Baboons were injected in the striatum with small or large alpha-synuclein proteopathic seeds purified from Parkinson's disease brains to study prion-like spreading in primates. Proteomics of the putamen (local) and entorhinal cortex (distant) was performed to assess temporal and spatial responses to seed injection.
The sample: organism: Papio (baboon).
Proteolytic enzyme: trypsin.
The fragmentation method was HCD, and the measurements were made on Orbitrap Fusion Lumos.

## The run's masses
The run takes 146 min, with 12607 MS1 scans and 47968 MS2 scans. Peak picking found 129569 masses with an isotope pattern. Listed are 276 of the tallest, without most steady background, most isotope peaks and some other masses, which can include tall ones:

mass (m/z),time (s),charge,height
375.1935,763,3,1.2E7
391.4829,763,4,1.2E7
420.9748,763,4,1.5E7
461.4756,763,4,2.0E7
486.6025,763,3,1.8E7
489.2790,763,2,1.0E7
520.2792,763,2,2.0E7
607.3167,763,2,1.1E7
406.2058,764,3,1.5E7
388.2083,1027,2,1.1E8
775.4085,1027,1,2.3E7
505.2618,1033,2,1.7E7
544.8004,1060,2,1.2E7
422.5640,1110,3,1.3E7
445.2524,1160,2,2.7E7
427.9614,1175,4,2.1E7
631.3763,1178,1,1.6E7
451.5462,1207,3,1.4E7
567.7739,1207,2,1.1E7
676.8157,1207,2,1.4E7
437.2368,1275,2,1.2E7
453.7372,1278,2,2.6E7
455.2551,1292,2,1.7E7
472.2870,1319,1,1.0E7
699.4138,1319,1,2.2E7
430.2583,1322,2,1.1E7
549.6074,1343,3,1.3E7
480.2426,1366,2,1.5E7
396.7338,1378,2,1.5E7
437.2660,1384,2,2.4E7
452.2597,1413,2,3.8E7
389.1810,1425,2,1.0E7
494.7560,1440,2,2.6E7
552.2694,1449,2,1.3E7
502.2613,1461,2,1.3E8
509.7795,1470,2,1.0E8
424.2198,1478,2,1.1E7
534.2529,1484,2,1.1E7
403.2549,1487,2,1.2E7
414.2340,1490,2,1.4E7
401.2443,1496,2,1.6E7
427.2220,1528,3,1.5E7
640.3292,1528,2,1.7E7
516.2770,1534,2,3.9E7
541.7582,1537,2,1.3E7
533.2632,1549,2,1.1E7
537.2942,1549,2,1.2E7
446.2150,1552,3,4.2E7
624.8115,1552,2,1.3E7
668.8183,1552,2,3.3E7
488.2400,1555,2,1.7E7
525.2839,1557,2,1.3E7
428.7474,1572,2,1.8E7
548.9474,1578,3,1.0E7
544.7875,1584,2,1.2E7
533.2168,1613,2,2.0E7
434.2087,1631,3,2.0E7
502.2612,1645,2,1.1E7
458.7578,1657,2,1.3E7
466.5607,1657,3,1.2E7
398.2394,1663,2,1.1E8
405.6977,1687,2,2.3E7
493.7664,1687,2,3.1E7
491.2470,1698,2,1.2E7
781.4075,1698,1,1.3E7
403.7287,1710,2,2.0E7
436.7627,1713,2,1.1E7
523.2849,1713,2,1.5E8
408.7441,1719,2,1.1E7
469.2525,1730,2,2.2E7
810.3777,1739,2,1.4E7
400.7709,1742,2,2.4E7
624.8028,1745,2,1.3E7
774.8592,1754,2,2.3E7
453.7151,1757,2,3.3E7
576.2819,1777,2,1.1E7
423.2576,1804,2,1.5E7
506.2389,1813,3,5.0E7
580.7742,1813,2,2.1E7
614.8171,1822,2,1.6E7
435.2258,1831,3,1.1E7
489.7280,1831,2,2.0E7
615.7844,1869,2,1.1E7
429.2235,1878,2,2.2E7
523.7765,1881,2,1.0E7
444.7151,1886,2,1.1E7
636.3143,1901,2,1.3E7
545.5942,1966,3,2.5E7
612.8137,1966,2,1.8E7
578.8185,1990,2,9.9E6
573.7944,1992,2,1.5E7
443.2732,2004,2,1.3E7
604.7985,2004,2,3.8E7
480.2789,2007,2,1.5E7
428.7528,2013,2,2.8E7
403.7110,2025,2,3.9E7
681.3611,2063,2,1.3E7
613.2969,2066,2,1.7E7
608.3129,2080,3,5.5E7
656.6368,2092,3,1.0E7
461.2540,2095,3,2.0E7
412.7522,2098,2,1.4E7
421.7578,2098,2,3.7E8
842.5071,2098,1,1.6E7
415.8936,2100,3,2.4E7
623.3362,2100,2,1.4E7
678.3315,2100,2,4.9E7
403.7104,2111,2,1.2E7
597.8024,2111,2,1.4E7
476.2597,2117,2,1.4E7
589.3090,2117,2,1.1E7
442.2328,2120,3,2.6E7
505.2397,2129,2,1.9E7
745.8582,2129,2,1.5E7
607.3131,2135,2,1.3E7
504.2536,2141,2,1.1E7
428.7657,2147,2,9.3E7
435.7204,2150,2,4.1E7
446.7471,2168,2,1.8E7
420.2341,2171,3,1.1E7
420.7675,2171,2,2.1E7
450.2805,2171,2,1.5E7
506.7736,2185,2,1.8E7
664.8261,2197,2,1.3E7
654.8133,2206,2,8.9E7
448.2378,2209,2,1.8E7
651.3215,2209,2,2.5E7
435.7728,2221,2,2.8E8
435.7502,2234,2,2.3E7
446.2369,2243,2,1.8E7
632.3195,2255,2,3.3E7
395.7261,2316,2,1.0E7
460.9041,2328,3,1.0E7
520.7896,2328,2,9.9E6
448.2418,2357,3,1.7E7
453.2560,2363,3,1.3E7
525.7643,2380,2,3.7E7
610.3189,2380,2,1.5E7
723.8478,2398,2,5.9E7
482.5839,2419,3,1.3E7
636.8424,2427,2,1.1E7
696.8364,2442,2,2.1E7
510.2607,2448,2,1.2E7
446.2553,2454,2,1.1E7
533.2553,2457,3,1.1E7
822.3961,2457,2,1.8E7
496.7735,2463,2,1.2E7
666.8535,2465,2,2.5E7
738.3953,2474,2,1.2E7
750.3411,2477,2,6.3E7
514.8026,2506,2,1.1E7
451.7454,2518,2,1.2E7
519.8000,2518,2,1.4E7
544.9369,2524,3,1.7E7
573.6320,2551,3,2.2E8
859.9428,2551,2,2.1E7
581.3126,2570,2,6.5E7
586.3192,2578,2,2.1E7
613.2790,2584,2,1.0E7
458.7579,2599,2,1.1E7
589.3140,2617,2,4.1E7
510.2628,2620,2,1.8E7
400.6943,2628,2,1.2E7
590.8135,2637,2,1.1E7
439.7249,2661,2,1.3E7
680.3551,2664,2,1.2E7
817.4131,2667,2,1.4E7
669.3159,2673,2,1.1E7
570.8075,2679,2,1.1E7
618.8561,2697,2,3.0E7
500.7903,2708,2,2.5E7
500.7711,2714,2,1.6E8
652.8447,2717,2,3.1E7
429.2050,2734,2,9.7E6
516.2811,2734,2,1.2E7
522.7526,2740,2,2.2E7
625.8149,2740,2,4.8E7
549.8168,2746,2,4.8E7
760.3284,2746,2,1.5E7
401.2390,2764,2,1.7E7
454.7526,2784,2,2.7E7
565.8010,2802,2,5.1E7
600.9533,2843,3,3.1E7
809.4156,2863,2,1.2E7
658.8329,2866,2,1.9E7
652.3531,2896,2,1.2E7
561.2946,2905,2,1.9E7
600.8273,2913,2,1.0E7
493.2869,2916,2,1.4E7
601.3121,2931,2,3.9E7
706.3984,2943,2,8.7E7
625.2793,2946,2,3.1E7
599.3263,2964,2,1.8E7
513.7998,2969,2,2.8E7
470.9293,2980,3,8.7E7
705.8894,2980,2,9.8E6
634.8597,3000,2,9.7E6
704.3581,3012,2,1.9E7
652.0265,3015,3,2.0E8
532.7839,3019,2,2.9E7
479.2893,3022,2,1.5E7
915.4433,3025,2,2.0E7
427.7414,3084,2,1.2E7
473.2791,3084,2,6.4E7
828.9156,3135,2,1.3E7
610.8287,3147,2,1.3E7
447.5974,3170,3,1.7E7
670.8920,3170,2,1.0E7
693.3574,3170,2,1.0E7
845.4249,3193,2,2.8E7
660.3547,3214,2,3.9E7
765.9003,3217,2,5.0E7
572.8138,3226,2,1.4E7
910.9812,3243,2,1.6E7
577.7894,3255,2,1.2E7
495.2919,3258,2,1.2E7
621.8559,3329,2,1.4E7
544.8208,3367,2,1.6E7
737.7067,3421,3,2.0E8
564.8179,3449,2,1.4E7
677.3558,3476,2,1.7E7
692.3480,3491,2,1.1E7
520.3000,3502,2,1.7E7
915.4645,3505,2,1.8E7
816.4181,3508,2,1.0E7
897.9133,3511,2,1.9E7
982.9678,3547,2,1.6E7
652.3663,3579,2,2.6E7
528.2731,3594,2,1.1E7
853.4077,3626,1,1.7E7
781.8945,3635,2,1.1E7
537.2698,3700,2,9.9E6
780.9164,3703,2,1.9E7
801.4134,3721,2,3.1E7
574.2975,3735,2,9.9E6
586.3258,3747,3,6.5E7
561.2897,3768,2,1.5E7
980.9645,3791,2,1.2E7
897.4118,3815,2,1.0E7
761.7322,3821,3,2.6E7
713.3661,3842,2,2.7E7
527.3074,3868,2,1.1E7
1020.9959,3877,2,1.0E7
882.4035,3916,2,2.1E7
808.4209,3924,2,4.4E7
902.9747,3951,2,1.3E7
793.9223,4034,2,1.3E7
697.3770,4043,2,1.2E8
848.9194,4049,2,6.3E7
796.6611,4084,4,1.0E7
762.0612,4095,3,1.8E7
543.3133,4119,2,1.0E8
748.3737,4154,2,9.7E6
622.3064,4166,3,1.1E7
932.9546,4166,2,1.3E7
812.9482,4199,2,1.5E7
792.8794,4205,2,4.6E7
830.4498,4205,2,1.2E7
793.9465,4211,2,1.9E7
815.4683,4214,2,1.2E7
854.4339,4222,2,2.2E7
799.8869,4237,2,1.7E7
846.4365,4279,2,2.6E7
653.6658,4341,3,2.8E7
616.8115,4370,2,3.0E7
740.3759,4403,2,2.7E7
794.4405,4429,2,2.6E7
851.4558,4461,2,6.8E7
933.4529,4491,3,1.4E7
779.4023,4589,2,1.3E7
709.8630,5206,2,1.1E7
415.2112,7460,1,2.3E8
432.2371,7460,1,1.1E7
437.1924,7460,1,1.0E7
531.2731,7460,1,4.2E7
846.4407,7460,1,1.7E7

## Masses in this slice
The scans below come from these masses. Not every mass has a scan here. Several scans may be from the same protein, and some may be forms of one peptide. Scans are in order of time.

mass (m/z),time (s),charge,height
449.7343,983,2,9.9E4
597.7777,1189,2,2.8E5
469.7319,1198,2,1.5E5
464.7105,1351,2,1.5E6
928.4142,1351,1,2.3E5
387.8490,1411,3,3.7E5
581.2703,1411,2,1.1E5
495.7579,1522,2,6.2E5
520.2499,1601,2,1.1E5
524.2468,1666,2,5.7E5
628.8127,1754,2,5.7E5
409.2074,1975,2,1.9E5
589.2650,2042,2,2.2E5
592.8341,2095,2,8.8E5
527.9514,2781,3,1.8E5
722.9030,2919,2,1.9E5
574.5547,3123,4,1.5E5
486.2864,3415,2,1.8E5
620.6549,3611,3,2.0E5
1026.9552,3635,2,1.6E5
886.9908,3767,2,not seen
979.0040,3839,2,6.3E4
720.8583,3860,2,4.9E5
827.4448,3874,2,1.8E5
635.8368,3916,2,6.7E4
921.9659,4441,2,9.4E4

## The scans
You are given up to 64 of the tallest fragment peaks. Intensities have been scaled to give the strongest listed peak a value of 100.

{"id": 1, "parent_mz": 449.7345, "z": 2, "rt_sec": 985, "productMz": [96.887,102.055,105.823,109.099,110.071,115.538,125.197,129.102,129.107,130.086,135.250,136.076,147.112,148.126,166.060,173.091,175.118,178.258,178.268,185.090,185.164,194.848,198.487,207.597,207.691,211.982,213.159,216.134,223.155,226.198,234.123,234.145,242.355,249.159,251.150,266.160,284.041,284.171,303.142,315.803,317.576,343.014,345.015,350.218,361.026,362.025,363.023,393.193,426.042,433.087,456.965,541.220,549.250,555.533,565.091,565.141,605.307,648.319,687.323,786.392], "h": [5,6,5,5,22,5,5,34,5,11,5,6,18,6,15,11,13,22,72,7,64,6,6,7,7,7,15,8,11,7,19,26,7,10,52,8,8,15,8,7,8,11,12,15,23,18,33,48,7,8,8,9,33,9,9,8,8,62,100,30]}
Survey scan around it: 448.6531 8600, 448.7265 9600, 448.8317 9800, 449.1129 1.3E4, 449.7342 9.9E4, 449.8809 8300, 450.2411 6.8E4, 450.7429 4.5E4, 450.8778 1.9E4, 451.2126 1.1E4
Rank 1: LHVGEESK
Match probability: 99%
Protein: 1-phosphatidylinositol-5-phosphate 4-kinase (PIP4K2B, A0A8I5NL29, Papio anubis)
Peaks accounted for: 102.055 [immonium E], 110.071 [immonium H], 129.102 [y1-H2O], 130.086 [y1-NH3], 147.112 [y1], 216.134 [y2-H2O], 223.155 [a2], 234.145 [y2], 251.150 [b2], 350.218 [b3], 393.193 [y7 2+], 549.250 [y5], 648.319 [y6]

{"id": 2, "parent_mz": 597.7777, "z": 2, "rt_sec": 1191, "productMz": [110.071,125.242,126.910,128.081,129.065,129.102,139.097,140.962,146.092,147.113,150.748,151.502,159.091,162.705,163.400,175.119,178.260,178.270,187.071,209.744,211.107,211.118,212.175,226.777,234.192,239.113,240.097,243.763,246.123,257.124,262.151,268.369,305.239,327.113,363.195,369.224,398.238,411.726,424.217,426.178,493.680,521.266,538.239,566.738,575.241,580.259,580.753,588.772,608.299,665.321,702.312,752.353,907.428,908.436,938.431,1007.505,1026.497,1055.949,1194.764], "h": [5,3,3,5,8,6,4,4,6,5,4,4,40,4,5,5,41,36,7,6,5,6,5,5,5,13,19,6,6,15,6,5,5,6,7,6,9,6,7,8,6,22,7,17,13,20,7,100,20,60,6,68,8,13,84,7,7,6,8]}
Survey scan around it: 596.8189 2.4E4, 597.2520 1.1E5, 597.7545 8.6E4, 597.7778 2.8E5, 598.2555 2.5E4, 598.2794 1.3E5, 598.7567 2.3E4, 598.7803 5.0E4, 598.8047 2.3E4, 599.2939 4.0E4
Rank 1: QQWSGSGTTSR
Match probability: 99%
Protein: ADP-ribosyl cyclase/cyclic ADP-ribose hydrolase 1 (CD38, A0A096NZG8, Papio anubis)
Peaks accounted for: 159.091 [immonium W], 175.119 [y1], 239.113 [b2-H2O], 240.097 [b2-NH3], 257.124 [b2], 262.151 [y2], 363.195 [y3], 426.178 [b3-NH3], 521.266 [y5], 588.772 [p-H2O 2+], 608.299 [y6], 665.321 [y7], 752.353 [y8], 938.431 [y9]

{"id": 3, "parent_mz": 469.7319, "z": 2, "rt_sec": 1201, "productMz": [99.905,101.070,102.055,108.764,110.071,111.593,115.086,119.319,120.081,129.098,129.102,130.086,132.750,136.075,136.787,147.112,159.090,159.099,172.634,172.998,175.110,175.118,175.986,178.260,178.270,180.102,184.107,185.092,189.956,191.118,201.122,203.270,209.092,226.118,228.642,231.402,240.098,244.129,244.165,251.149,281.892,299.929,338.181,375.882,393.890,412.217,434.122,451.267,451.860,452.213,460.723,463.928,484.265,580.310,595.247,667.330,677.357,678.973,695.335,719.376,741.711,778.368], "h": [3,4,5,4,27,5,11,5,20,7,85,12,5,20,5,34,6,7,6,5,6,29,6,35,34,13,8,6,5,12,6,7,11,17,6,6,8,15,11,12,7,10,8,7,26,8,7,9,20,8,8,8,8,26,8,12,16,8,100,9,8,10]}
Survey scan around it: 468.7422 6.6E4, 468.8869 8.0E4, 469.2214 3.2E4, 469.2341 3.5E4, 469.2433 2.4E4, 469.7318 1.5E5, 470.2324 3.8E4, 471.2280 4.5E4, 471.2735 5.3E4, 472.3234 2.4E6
Rank 1: DKDELYR
Match probability: 99%
Protein: Chromosome 6 open reading frame 136 (C6orf136, A0A2I3M916, Papio anubis)
Peaks accounted for: 102.055 [immonium E], 136.075 [immonium Y], 175.118 [y1], 226.118 [b2-H2O], 244.129 [b2], 338.181 [y2], 412.217 [y6 2+], 451.267 [y3], 460.723 [p-H2O 2+], 580.310 [y4], 695.335 [y5]

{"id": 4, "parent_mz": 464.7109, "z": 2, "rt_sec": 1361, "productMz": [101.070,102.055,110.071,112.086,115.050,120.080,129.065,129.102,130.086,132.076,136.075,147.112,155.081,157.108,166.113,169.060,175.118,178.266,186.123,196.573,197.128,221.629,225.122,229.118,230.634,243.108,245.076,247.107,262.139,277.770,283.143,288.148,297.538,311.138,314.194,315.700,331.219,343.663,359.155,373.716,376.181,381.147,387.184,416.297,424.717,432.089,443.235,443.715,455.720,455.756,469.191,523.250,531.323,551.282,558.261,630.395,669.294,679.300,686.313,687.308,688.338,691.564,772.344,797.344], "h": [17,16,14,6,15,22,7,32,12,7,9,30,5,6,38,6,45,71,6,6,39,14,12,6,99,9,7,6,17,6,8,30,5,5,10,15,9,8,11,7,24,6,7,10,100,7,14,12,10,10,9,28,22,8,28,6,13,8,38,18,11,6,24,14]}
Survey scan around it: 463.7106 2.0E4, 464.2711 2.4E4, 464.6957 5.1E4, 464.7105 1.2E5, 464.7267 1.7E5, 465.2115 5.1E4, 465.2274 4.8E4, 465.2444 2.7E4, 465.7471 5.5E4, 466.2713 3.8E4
Rank 1: GGQYFNDK
Match probability: 99%
Protein: Synaptic vesicle glycoprotein 2A (SV2A, A0A096NYL0, Papio anubis)
Peaks accounted for: 101.070 [immonium Q], 115.050 [b2], 120.080 [immonium F], 129.102 [y1-H2O], 130.086 [y1-NH3], 136.075 [immonium Y], 147.112 [y1], 243.108 [b3], 262.139 [y2], 343.663 [y5 2+], 359.155 [y3-NH3], 376.181 [y3], 523.250 [y4], 686.313 [y5], 797.344 [y6-NH3]

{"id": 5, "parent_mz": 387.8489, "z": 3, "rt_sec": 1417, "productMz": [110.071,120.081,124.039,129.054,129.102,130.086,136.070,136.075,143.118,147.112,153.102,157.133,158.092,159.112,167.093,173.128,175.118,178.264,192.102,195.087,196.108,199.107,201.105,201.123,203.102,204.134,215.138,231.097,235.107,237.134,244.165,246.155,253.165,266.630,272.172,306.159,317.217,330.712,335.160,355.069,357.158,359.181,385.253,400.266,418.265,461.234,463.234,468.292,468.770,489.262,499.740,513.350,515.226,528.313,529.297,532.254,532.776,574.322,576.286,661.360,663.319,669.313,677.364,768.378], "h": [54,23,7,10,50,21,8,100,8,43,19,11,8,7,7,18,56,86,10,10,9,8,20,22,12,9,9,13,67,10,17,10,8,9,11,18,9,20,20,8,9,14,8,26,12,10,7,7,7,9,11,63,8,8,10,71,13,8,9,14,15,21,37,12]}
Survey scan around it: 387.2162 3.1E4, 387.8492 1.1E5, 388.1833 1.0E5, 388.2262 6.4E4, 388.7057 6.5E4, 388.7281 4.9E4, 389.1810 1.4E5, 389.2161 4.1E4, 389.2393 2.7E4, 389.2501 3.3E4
Rank 1: YTEVHPEMR
Match probability: 99%
Protein: ADP-ribosyl cyclase/cyclic ADP-ribose hydrolase 1 (CD38, A0A096NZG8, Papio anubis)
Peaks accounted for: 110.071 [immonium H], 136.075 [immonium Y], 158.092 [y1-NH3], 175.118 [y1], 266.630 [y4 2+], 306.159 [y2], 335.160 [y5 2+], 499.740 [y8 2+], 515.226 [y4-NH3], 532.254 [y4], 669.313 [y5], 768.378 [y6]

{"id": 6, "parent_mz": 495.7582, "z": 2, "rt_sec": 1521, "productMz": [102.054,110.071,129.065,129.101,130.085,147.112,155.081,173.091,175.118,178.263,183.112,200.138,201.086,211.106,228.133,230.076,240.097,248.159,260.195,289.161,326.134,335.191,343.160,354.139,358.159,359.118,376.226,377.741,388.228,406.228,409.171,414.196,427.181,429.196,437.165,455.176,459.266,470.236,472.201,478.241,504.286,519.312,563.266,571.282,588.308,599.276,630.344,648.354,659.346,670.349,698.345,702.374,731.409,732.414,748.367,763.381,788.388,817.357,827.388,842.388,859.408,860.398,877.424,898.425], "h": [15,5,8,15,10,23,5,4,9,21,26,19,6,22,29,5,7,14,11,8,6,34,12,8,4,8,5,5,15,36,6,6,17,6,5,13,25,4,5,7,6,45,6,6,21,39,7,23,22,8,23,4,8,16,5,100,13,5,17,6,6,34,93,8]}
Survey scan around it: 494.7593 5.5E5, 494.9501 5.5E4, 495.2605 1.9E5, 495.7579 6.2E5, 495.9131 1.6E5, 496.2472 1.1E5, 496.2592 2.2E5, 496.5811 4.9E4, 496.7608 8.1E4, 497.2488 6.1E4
Rank 1: LNDELASTK
Match probability: 99%
Protein: B-cell receptor-associated protein (BCAP31, A0A096MR05, Papio anubis)
Peaks accounted for: 102.054 [immonium E], 129.101 [y1-H2O], 130.085 [y1-NH3], 147.112 [y1], 200.138 [a2], 211.106 [b2-NH3], 228.133 [b2], 230.076 [internal-ND], 248.159 [y2], 326.134 [b3-NH3], 335.191 [y3], 343.160 [b3], 358.159 [internal-DEL], 359.118 [internal-NDE], 406.228 [y4], 429.196 [internal-DELA], 455.176 [b4-NH3], 472.201 [b4], 519.312 [y5], 630.344 [y6-H2O], 648.354 [y6], 763.381 [y7], 859.408 [y8-H2O], 860.398 [y8-NH3], 877.424 [y8]

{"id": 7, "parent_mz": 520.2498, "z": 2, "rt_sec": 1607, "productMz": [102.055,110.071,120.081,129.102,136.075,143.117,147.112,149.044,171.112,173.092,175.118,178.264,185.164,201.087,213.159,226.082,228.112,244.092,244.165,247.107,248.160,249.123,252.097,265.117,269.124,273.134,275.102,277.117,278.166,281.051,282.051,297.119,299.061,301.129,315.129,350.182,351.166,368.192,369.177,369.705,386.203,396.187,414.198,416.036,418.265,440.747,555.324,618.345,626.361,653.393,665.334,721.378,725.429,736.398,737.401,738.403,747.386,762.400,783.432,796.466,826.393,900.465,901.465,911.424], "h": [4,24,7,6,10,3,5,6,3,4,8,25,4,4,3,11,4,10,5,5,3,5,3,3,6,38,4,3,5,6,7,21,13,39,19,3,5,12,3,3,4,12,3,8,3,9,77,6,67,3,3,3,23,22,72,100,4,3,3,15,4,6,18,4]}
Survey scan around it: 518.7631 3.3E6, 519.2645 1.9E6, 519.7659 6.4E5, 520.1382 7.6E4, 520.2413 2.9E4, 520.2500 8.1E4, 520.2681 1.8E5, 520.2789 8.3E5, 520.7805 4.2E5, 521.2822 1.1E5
Rank 1: EYEAEGITK
Match probability: 90%
Protein: Methylcrotonoyl-CoA carboxylase beta chain, mitochondrial (MCCC2, A0A096NBM9, Papio anubis)
Peaks accounted for: 102.055 [a1], 129.102 [y1-H2O], 136.075 [immonium Y], 147.112 [y1], 248.160 [y2], 265.117 [a2], 275.102 [b2-H2O], 418.265 [y4], 618.345 [y6], 747.386 [y7]

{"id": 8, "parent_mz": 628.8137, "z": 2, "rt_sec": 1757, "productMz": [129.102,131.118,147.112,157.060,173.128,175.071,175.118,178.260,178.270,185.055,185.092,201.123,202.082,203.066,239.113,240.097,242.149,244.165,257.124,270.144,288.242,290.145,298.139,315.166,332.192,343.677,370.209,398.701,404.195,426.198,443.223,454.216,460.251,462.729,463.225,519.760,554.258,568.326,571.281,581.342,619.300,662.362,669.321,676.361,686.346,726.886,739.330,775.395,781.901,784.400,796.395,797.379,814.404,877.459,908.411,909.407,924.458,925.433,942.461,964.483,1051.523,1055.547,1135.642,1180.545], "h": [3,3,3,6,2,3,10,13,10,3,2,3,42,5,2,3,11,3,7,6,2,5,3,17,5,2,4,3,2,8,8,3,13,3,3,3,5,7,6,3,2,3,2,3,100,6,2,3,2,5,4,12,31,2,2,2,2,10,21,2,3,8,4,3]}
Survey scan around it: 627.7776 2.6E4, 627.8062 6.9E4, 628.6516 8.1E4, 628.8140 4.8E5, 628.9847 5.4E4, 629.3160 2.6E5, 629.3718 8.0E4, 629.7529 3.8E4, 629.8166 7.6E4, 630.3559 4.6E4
Rank 1: SNLQQPEGIDR
Match probability: 99%
Protein: Phosphodiesterase (PDE1A, A0A2I3N850, Papio anubis)
Peaks accounted for: 175.118 [y1], 185.055 [b2-NH3], 202.082 [b2], 242.149 [internal-LQ], 257.124 [internal-QQ], 290.145 [y2], 298.139 [b3-NH3], 315.166 [b3], 343.677 [y6 2+], 370.209 [internal-LQQ], 398.701 [y7-H2O 2+], 426.198 [b4-NH3], 443.223 [b4], 460.251 [y4], 462.729 [y8-H2O 2+], 463.225 [y8-NH3 2+], 519.760 [y9-NH3 2+], 554.258 [b5-NH3], 571.281 [b5], 669.321 [y6-NH3], 686.346 [y6], 796.395 [y7-H2O], 797.379 [b7], 814.404 [y7], 924.458 [y8-H2O], 925.433 [y8-NH3], 942.461 [y8], 1055.547 [y9]

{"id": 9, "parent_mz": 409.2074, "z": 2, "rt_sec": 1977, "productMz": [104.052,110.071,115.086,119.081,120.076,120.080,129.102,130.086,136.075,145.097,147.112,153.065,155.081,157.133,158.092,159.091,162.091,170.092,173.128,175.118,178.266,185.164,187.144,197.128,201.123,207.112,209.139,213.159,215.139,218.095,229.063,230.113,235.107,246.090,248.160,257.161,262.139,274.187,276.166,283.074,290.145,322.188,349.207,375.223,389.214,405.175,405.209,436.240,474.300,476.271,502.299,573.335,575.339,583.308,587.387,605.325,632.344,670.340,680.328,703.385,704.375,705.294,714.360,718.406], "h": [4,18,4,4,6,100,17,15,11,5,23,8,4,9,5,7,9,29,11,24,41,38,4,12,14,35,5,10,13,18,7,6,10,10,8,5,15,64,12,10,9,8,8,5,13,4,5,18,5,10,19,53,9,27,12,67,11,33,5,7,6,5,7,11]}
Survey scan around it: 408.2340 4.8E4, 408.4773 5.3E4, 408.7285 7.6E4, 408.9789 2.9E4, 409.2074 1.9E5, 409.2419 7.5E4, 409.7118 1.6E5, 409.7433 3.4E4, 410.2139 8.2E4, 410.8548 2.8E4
Rank 1: FSFSTTK
Match probability: 99%
Protein: Contactin associated protein 2 (CNTNAP2, A0A096MZP6, Papio anubis)
Peaks accounted for: 120.080 [immonium F], 129.102 [y1-H2O], 130.086 [y1-NH3], 147.112 [y1], 207.112 [a2], 235.107 [b2], 248.160 [y2], 349.207 [y3], 436.240 [y4], 583.308 [y5], 670.340 [y6]

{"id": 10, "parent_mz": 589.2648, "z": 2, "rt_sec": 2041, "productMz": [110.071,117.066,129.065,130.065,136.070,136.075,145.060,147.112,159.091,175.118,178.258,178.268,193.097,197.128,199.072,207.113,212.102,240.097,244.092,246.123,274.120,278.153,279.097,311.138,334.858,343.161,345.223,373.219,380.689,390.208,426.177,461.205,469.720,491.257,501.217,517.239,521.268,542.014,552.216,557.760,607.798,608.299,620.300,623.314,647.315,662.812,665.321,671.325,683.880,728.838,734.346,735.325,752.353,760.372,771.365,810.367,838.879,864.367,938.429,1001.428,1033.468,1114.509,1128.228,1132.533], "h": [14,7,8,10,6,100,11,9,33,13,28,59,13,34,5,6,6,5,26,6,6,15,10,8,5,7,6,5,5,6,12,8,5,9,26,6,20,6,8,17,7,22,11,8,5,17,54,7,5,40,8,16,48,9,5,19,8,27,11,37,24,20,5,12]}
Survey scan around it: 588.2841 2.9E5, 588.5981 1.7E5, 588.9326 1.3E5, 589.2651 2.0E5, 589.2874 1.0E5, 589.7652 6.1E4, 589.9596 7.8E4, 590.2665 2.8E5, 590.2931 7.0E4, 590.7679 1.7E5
Compared with scan 2, the neutral mass is about 17.03 Da lighter. Recurring here: that scan's y1, y5, y6, y7, y8 and y9. Moved by the same mass: scan 2's b2 to 240.097.
Rank 1: (pyro)-QQWSGSGTTSR
Match probability: 99%
Protein: ADP-ribosyl cyclase/cyclic ADP-ribose hydrolase 1 (CD38, A0A096NZG8, Papio anubis)
Peaks accounted for: 159.091 [immonium W], 175.118 [y1], 212.102 [a2], 240.097 [b2], 426.177 [b3], 461.205 [y9-NH3 2+], 469.720 [y9 2+], 521.268 [y5], 552.216 [b5-H2O], 608.299 [y6], 647.315 [y7-H2O], 665.321 [y7], 734.346 [y8-H2O], 735.325 [y8-NH3], 752.353 [y8], 938.429 [y9]

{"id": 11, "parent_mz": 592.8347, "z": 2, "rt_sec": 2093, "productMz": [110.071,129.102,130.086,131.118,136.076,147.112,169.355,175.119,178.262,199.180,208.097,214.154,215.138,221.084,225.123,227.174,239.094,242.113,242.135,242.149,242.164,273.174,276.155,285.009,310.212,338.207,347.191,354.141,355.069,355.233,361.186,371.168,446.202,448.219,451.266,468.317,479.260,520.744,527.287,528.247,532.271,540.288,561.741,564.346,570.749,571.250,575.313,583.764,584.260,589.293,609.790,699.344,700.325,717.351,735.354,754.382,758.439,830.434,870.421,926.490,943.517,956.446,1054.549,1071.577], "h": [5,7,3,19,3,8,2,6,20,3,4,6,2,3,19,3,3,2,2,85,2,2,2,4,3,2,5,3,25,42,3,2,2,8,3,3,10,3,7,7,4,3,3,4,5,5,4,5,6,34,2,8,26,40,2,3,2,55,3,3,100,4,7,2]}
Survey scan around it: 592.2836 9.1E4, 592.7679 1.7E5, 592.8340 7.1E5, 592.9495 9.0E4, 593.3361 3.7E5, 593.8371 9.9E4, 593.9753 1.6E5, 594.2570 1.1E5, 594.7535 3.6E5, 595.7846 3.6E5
Rank 1: LQLIQGGQAEK
Match probability: 99%
Protein: Phenylalanine--tRNA ligase alpha subunit (FARSA, A0A0A0MUU1, Papio anubis)
Peaks accounted for: 129.102 [y1-H2O], 130.086 [y1-NH3], 147.112 [y1], 199.180 [internal-LI-CO], 214.154 [a2], 225.123 [b2-NH3], 227.174 [internal-LI], 242.149 [b2], 276.155 [y2], 338.207 [b3-NH3], 347.191 [y3], 355.233 [b3], 371.168 [internal-QGGQ], 468.317 [b4], 527.287 [y10-H2O 2+], 532.271 [y5], 589.293 [y6], 699.344 [y7-H2O], 700.325 [y7-NH3], 717.351 [y7], 830.434 [y8], 926.490 [y9-NH3], 943.517 [y9], 1054.549 [y10-NH3], 1071.577 [y10]

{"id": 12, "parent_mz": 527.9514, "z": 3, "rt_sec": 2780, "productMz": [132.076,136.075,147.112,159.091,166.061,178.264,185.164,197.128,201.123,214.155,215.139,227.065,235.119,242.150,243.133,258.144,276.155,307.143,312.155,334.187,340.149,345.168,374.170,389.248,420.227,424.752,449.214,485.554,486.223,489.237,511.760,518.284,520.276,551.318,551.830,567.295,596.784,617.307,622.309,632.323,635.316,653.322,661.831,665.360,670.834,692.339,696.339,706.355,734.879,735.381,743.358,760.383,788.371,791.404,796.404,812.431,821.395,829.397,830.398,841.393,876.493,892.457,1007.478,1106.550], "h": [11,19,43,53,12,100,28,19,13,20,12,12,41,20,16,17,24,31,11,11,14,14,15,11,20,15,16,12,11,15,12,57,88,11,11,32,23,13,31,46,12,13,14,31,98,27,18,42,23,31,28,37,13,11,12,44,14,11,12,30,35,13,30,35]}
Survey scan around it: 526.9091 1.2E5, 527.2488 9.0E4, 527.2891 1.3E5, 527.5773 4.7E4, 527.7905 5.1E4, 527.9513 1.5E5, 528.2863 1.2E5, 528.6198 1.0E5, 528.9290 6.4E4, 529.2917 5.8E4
Rank 1: IKPHVDSVWPFEK
Match probability: 99%
Protein: Synaptic vesicle membrane protein VAT-1 homolog (VAT1, A0A096P5X1, Papio anubis)
Peaks accounted for: 147.112 [y1], 159.091 [immonium W], 258.144 [y2-H2O], 276.155 [y2], 334.187 [internal-PHV], 345.168 [y5-NH3 2+], 374.170 [internal-PFE], 449.214 [internal-PHVD], 520.276 [y4], 622.309 [y10 2+], 635.316 [internal-PHVDSV], 661.831 [y11-H2O 2+], 670.834 [y11 2+], 706.355 [y5], 734.879 [y12 2+], 735.381 [y12 2+ 13C], 876.493 [b8], 892.457 [y7], 1007.478 [y8], 1106.550 [y9]

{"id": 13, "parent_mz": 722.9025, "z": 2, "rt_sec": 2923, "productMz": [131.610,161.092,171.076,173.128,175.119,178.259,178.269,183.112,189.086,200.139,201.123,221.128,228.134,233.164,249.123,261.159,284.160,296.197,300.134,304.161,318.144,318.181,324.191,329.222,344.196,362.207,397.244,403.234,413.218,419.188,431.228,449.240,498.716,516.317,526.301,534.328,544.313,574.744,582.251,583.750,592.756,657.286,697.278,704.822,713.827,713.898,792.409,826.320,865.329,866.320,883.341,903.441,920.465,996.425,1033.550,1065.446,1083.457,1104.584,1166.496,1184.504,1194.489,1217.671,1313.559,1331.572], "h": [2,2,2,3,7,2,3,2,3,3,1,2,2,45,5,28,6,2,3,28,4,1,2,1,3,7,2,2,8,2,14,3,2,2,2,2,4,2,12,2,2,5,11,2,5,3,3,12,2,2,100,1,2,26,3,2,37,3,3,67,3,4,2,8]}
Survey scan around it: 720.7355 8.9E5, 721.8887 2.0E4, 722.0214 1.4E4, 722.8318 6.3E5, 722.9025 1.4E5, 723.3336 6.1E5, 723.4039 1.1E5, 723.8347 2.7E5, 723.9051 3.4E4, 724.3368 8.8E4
Rank 1: QVLALQSQLTDTK
Match probability: 90%
Protein: Myosin-10 (MYH10, A0A096P2V3, Papio anubis)
Peaks accounted for: 200.139 [a2], 228.134 [b2], 324.191 [b3-NH3], 713.898 [p-H2O 2+], 792.409 [y7], 903.441 [y8-NH3], 920.465 [y8], 1033.550 [y9], 1104.584 [y10], 1217.671 [y11]
Likely also present: IFTSIGEDYDER/2 at m/z 722.83, with 175.119 [y1], 261.159 [b2], 304.161 [y2], 362.207 [b3], 419.188 [y3], 449.240 [b4], 582.251 [y4], 697.278 [y5], 826.320 [y6], 883.341 [y7], 996.425 [y8], 1083.457 [y9], 1184.504 [y10], 1331.572 [y11]

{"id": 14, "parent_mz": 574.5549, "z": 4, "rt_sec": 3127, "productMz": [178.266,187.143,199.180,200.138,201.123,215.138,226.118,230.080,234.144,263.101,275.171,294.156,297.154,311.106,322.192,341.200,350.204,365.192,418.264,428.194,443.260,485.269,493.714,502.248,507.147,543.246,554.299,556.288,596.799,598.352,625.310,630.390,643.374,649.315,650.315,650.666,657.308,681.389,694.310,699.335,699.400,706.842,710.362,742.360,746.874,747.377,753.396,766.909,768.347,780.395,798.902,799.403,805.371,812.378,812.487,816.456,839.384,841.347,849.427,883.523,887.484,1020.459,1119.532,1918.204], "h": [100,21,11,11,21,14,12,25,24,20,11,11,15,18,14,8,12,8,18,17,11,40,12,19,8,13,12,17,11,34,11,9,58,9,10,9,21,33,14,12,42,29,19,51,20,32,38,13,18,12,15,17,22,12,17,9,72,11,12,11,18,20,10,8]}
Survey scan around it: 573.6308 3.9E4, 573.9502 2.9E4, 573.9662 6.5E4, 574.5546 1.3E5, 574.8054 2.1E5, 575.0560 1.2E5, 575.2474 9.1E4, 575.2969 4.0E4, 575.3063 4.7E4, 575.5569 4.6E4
Rank 1: KVADALTLAVGHVDDM(ox)PQALSK
Match probability: 99%
Protein: Hemoglobin subunit alpha (HBA, P63111, Papio anubis) (or a close relative)
Peaks accounted for: 187.143 [internal-LT-CO], 201.123 [y4-NH3 2+], 215.138 [internal-LT], 226.118 [internal-PQ], 234.144 [y2], 294.156 [internal-VGH], 297.154 [internal-PQA], 322.192 [y6 2+], 341.200 [b7-H2O 2+], 350.204 [b7 2+], 365.192 [internal-AVGH], 418.264 [y4], 485.269 [b5], 598.352 [b6], 625.310 [y12-CH4SO 2+], 643.374 [y6], 657.308 [y12 2+], 681.389 [b7-H2O], 699.400 [b7], 706.842 [y13 2+], 710.362 [y14-CH4SO 2+], 742.360 [y14 2+], 753.396 [b15 2+], 766.909 [y15-CH4SO 2+], 798.902 [y15 2+], 799.403 [y15 2+ 13C], 812.487 [b8], 849.427 [y16 2+], 883.523 [b9], 1020.459 [y9], 1119.532 [y10]

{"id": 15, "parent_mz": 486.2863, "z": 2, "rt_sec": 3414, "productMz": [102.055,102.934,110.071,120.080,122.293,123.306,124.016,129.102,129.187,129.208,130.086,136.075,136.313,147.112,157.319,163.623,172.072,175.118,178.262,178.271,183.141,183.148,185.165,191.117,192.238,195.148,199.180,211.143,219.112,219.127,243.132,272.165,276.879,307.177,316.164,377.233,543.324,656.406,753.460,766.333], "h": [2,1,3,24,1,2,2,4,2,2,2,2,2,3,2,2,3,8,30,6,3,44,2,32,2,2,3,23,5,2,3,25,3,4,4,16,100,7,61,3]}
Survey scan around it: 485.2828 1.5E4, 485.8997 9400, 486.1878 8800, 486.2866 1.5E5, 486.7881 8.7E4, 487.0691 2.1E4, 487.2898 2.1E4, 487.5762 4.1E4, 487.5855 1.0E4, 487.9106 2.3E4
Rank 1: AFPLPALSR
Match probability: 95%
Protein: YjeF N-terminal domain-containing protein 3 (YJEFN3, A0A2I3MDI3, Papio anubis)
Peaks accounted for: 120.080 [immonium F], 175.118 [y1], 183.148 [internal-PL-CO], 191.117 [a2], 211.143 [internal-PL], 219.112 [b2], 272.165 [y5 2+], 316.164 [b3], 377.233 [y7 2+], 543.324 [y5], 656.406 [y6], 753.460 [y7]

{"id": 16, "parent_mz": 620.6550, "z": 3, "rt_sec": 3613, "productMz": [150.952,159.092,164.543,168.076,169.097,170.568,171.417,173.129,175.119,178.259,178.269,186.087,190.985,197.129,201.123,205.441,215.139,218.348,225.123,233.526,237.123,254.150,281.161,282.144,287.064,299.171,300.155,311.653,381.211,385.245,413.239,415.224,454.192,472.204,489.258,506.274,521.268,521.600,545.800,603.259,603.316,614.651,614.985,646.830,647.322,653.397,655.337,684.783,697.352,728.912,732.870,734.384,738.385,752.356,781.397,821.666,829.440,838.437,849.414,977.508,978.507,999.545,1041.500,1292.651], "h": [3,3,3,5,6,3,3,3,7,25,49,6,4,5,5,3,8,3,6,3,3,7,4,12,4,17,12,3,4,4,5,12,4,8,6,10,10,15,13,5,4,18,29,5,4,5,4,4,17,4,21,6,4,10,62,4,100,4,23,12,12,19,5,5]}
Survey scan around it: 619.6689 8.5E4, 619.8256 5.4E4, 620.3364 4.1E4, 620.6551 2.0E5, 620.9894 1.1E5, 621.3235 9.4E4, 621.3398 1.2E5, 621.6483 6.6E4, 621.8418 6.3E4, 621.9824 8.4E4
Rank 1: QGLPATSDIKDIDSLMR
Match probability: 99%
Protein: Phospholipid-transporting ATPase (ATP8A1, A0A2I3LYV0, Papio anubis)
Peaks accounted for: 168.076 [b2-H2O], 169.097 [internal-PA], 173.129 [internal-SL-CO], 175.119 [y1], 186.087 [b2], 201.123 [internal-SL], 281.161 [b3-H2O], 282.144 [b3-NH3], 299.171 [b3], 472.204 [internal-PATSD], 489.258 [y8 2+], 506.274 [y4], 521.268 [y14 3+], 521.600 [y14 3+ 13C], 545.800 [y9 2+], 603.316 [y10 2+], 614.651 [p-H2O 3+], 614.985 [p-NH3 3+], 646.830 [y11 2+], 655.337 [b7], 697.352 [y12 2+], 732.870 [y13 2+], 734.384 [y6], 752.356 [b8-H2O], 781.397 [y14 2+], 849.414 [y7], 977.508 [y8], 978.507 [y8 13C], 1292.651 [y11]

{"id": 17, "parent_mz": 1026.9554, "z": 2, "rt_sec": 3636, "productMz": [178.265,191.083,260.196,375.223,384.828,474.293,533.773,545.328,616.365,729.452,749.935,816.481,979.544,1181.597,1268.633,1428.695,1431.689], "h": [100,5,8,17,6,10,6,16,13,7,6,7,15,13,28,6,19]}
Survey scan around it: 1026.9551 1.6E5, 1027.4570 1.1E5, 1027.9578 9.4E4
Rank 1: GSMSDGSYSSDYSLAAVDLK
Match probability: 99%
Protein: Phosphodiesterase (PDE1A, A0A2I3N850, Papio anubis)
Peaks accounted for: 260.196 [y2], 375.223 [y3], 474.293 [y4], 545.328 [y5], 616.365 [y6], 729.452 [y7], 816.481 [y8], 979.544 [y9], 1181.597 [y11], 1268.633 [y12], 1431.689 [y13]

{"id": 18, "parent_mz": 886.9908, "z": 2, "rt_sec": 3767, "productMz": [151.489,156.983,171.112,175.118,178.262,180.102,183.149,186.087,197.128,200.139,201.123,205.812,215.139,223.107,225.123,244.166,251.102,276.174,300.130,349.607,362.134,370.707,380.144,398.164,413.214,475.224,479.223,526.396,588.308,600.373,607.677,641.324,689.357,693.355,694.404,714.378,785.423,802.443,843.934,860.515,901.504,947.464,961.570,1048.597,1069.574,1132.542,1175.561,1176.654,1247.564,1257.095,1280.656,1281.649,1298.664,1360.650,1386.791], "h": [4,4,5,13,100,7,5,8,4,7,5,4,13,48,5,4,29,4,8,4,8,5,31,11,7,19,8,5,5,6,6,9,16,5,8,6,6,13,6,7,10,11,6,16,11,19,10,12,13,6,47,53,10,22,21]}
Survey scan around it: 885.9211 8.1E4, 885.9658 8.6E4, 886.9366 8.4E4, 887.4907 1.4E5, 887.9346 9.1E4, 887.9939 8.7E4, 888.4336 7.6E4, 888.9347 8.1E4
Rank 1: AVSEPIQSTSLIGTLTR
Match probability: 90%
Protein: Protein phosphatase 1 regulatory subunit 21 (PPP1R21, A0A096MS74, Papio anubis)
Peaks accounted for: 171.112 [b2], 175.118 [y1], 860.515 [y8], 961.570 [y9], 1048.597 [y10], 1176.654 [y11], 1386.791 [y13]

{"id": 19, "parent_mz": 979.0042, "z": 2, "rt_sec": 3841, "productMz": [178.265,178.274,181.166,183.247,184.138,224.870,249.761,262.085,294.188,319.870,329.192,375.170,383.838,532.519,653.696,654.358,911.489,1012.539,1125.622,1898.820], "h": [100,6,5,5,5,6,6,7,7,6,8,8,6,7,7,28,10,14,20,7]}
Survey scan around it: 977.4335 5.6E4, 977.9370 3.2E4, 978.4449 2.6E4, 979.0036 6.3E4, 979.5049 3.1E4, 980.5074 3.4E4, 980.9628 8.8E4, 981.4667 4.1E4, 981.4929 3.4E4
Rank 1: FDTGSGPAVLTSAVPVEPGR
Match probability: 90%
Protein: Agrin (AGRN, A0A096P2E3, Papio anubis)
Peaks accounted for: 329.192 [y3], 654.358 [y6], 911.489 [y9], 1012.539 [y10], 1125.622 [y11]

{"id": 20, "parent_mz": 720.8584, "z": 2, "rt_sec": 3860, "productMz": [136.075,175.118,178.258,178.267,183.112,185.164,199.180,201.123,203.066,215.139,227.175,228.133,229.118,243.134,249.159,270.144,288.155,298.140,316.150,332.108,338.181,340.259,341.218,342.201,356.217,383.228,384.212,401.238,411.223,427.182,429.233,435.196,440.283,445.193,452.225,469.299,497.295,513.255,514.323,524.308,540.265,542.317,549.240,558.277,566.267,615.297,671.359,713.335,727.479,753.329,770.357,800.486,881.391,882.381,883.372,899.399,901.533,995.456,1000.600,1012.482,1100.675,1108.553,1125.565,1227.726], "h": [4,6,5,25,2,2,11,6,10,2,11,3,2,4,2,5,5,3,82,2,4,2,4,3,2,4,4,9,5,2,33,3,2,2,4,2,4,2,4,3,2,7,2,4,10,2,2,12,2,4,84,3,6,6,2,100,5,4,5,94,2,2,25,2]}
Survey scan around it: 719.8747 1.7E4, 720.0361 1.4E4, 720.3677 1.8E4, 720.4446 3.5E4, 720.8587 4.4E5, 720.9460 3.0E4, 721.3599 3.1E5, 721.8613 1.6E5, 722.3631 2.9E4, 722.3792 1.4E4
Rank 1: SDLLLEGFNNYR
Match probability: 99%
Protein: Myosin-10 (MYH10, A0A096P2V3, Papio anubis)
Peaks accounted for: 136.075 [immonium Y], 175.118 [y1], 199.180 [internal-LL-CO], 201.123 [internal-DL-CO], 203.066 [b2], 215.139 [internal-LE-CO], 227.175 [internal-LL], 229.118 [internal-DL], 243.134 [internal-LE], 288.155 [a3], 298.140 [b3-H2O], 316.150 [b3], 338.181 [y2], 340.259 [internal-LLL], 342.201 [internal-DLL], 356.217 [internal-LLE], 401.238 [a4], 411.223 [b4-H2O], 429.233 [b4], 435.196 [y3-NH3], 452.225 [y3], 469.299 [internal-LLLE], 514.323 [a5], 524.308 [b5-H2O], 542.317 [b5], 549.240 [y4-NH3], 566.267 [y4], 671.359 [b6], 713.335 [y5], 753.329 [y6-NH3], 770.357 [y6], 881.391 [y7-H2O], 899.399 [y7], 995.456 [y8-NH3], 1012.482 [y8], 1125.565 [y9]
Likely also present: IVQVVTAEAVAVLK/2 at m/z 720.44, with 341.218 [b3], 440.283 [b4], 800.486 [y8], 901.533 [y9], 1000.600 [y10], 1227.726 [y12]

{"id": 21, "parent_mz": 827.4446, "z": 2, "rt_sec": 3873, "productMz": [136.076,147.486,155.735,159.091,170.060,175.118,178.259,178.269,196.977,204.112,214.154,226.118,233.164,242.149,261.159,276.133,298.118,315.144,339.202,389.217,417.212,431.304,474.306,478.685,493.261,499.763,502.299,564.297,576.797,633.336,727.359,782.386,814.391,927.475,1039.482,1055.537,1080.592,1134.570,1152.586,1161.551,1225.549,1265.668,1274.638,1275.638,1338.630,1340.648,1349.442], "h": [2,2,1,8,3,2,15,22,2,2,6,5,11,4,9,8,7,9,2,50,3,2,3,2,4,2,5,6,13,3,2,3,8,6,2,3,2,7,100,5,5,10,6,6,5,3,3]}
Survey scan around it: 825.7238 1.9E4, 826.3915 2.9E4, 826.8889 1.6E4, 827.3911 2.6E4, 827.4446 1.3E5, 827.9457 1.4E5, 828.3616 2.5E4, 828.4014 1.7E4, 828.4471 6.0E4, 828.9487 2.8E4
Rank 1: LFQIPQISYASTSAK
Match probability: 99%
Protein: Metabotropic glutamate receptor 3 (GRM3, A0A096NQX7, Papio anubis)
Peaks accounted for: 136.076 [immonium Y], 214.154 [internal-QI-CO], 226.118 [internal-PQ], 233.164 [a2], 242.149 [internal-QI], 261.159 [b2], 276.133 [internal-FQ], 339.202 [internal-QIP], 389.217 [b3], 474.306 [a4], 493.261 [y5], 502.299 [b4], 564.297 [y6], 576.797 [y11 2+], 633.336 [y12 2+], 727.359 [y7], 814.391 [y8], 927.475 [y9], 1055.537 [y10], 1134.570 [y11-H2O], 1152.586 [y11], 1265.668 [y12]

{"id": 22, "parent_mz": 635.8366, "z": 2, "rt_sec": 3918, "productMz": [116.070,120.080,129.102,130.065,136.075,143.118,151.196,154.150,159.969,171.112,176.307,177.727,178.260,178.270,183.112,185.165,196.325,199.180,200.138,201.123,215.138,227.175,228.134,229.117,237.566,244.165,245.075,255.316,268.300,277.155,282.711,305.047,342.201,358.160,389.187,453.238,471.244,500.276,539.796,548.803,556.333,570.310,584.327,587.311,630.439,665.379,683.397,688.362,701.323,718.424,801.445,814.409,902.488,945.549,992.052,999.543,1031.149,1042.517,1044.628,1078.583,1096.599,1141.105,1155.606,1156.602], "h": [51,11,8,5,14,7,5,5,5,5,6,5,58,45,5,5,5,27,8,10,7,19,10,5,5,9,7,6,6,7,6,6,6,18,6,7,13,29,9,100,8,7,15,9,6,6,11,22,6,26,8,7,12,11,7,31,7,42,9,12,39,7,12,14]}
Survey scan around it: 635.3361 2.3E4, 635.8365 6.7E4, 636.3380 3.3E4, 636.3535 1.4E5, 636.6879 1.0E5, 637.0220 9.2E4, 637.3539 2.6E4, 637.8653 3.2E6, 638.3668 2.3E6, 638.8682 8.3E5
Rank 1: LYAEHSLLDLP
Match probability: 98%
Protein: Ceramide-1-phosphate transfer protein (CPTP, A0A096NGL4, Papio anubis)
Peaks accounted for: 116.070 [y1], 136.075 [immonium Y], 277.155 [b2], 453.238 [y8-H2O 2+], 701.323 [b6], 814.409 [b7], 1042.517 [b9], 1155.606 [b10], 1156.602 [b10 13C]
Likely also present: LLEDLVQPPTITQQSPK/3 at m/z 636.35, with 227.175 [b2], 244.165 [y2], 471.244 [b4], 584.327 [b5], 587.311 [y5], 683.397 [b6], 688.362 [y6], 801.445 [y7], 902.488 [y8], 999.543 [y9], 1096.599 [y10]

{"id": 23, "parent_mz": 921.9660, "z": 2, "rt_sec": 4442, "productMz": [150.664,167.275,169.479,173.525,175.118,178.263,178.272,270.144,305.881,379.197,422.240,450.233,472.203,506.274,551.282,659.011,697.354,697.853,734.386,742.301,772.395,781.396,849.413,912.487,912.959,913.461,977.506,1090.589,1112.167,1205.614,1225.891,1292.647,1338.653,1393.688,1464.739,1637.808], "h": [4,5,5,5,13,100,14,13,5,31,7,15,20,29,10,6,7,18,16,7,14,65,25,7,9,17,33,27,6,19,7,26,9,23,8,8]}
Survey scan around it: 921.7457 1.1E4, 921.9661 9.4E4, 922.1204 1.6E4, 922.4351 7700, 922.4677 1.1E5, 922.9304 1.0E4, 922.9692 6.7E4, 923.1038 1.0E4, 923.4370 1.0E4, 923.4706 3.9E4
Against scan 16, this peptide measures about 17.03 Da lighter. Shared peaks include scan 16's y1, y4, y6, y7, y8, y11, y12 2+ and y14 2+.
Rank 1: (pyro)-QGLPATSDIKDIDSLMR
Match probability: 99%
Protein: Phospholipid-transporting ATPase (ATP8A1, A0A2I3LYV0, Papio anubis)
Peaks accounted for: 175.118 [y1], 270.144 [internal-PAT], 379.197 [b4], 422.240 [a5], 450.233 [b5], 472.203 [internal-PATSD], 506.274 [y4], 551.282 [b6], 697.354 [y12 2+], 734.386 [y6], 772.395 [y14-H2O 2+], 781.396 [y14 2+], 849.413 [y7], 912.959 [p-H2O 2+], 913.461 [p-H2O 2+ 13C], 977.506 [y8], 1090.589 [y9], 1205.614 [y10], 1292.647 [y11], 1393.688 [y12], 1464.739 [y13]

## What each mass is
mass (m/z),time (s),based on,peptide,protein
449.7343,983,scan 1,LHVGEESK,PIP4K2B
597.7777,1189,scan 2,QQWSGSGTTSR,CD38
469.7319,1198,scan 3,DKDELYR,C6orf136
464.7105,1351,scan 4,GGQYFNDK,SV2A
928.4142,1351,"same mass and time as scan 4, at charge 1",GGQYFNDK,SV2A
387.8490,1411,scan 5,YTEVHPEMR,CD38
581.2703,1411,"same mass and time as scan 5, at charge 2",YTEVHPEMR,CD38
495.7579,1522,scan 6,LNDELASTK,BCAP31
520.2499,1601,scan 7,EYEAEGITK,MCCC2
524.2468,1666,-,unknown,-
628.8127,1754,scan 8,SNLQQPEGIDR,PDE1A
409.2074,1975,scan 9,FSFSTTK,CNTNAP2
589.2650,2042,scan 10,(pyro)-QQWSGSGTTSR,CD38
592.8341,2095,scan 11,LQLIQGGQAEK,FARSA
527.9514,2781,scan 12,IKPHVDSVWPFEK,VAT1
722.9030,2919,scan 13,QVLALQSQLTDTK,MYH10
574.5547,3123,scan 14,KVADALTLAVGHVDDM(ox)PQALSK,HBA (or a close relative)
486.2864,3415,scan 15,AFPLPALSR,YJEFN3
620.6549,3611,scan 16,QGLPATSDIKDIDSLMR,ATP8A1
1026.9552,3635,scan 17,GSMSDGSYSSDYSLAAVDLK,PDE1A
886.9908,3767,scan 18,AVSEPIQSTSLIGTLTR,PPP1R21
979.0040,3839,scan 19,FDTGSGPAVLTSAVPVEPGR,AGRN
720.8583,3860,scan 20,SDLLLEGFNNYR,MYH10
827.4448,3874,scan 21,LFQIPQISYASTSAK,GRM3
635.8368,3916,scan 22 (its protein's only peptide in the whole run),LYAEHSLLDLP,CPTP (rests on one peptide)
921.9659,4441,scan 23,(pyro)-QGLPATSDIKDIDSLMR,ATP8A1

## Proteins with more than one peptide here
- Scans 2, 5 and 10: 2 peptides of ADP-ribosyl cyclase/cyclic ADP-ribose hydrolase 1 (CD38, A0A096NZG8, Papio anubis). These scans cover residues 49-59 and 71-79 of its 319 residues.
- Scans 8 and 17: 2 peptides of Phosphodiesterase (PDE1A, A0A2I3N850, Papio anubis). These scans cover residues 344-354 and 480-499 of its 545 residues.
- Scans 13 and 20: 2 peptides of Myosin-10 (MYH10, A0A096P2V3, Papio anubis). These scans cover residues 307-318 and 1396-1408 of its 2007 residues.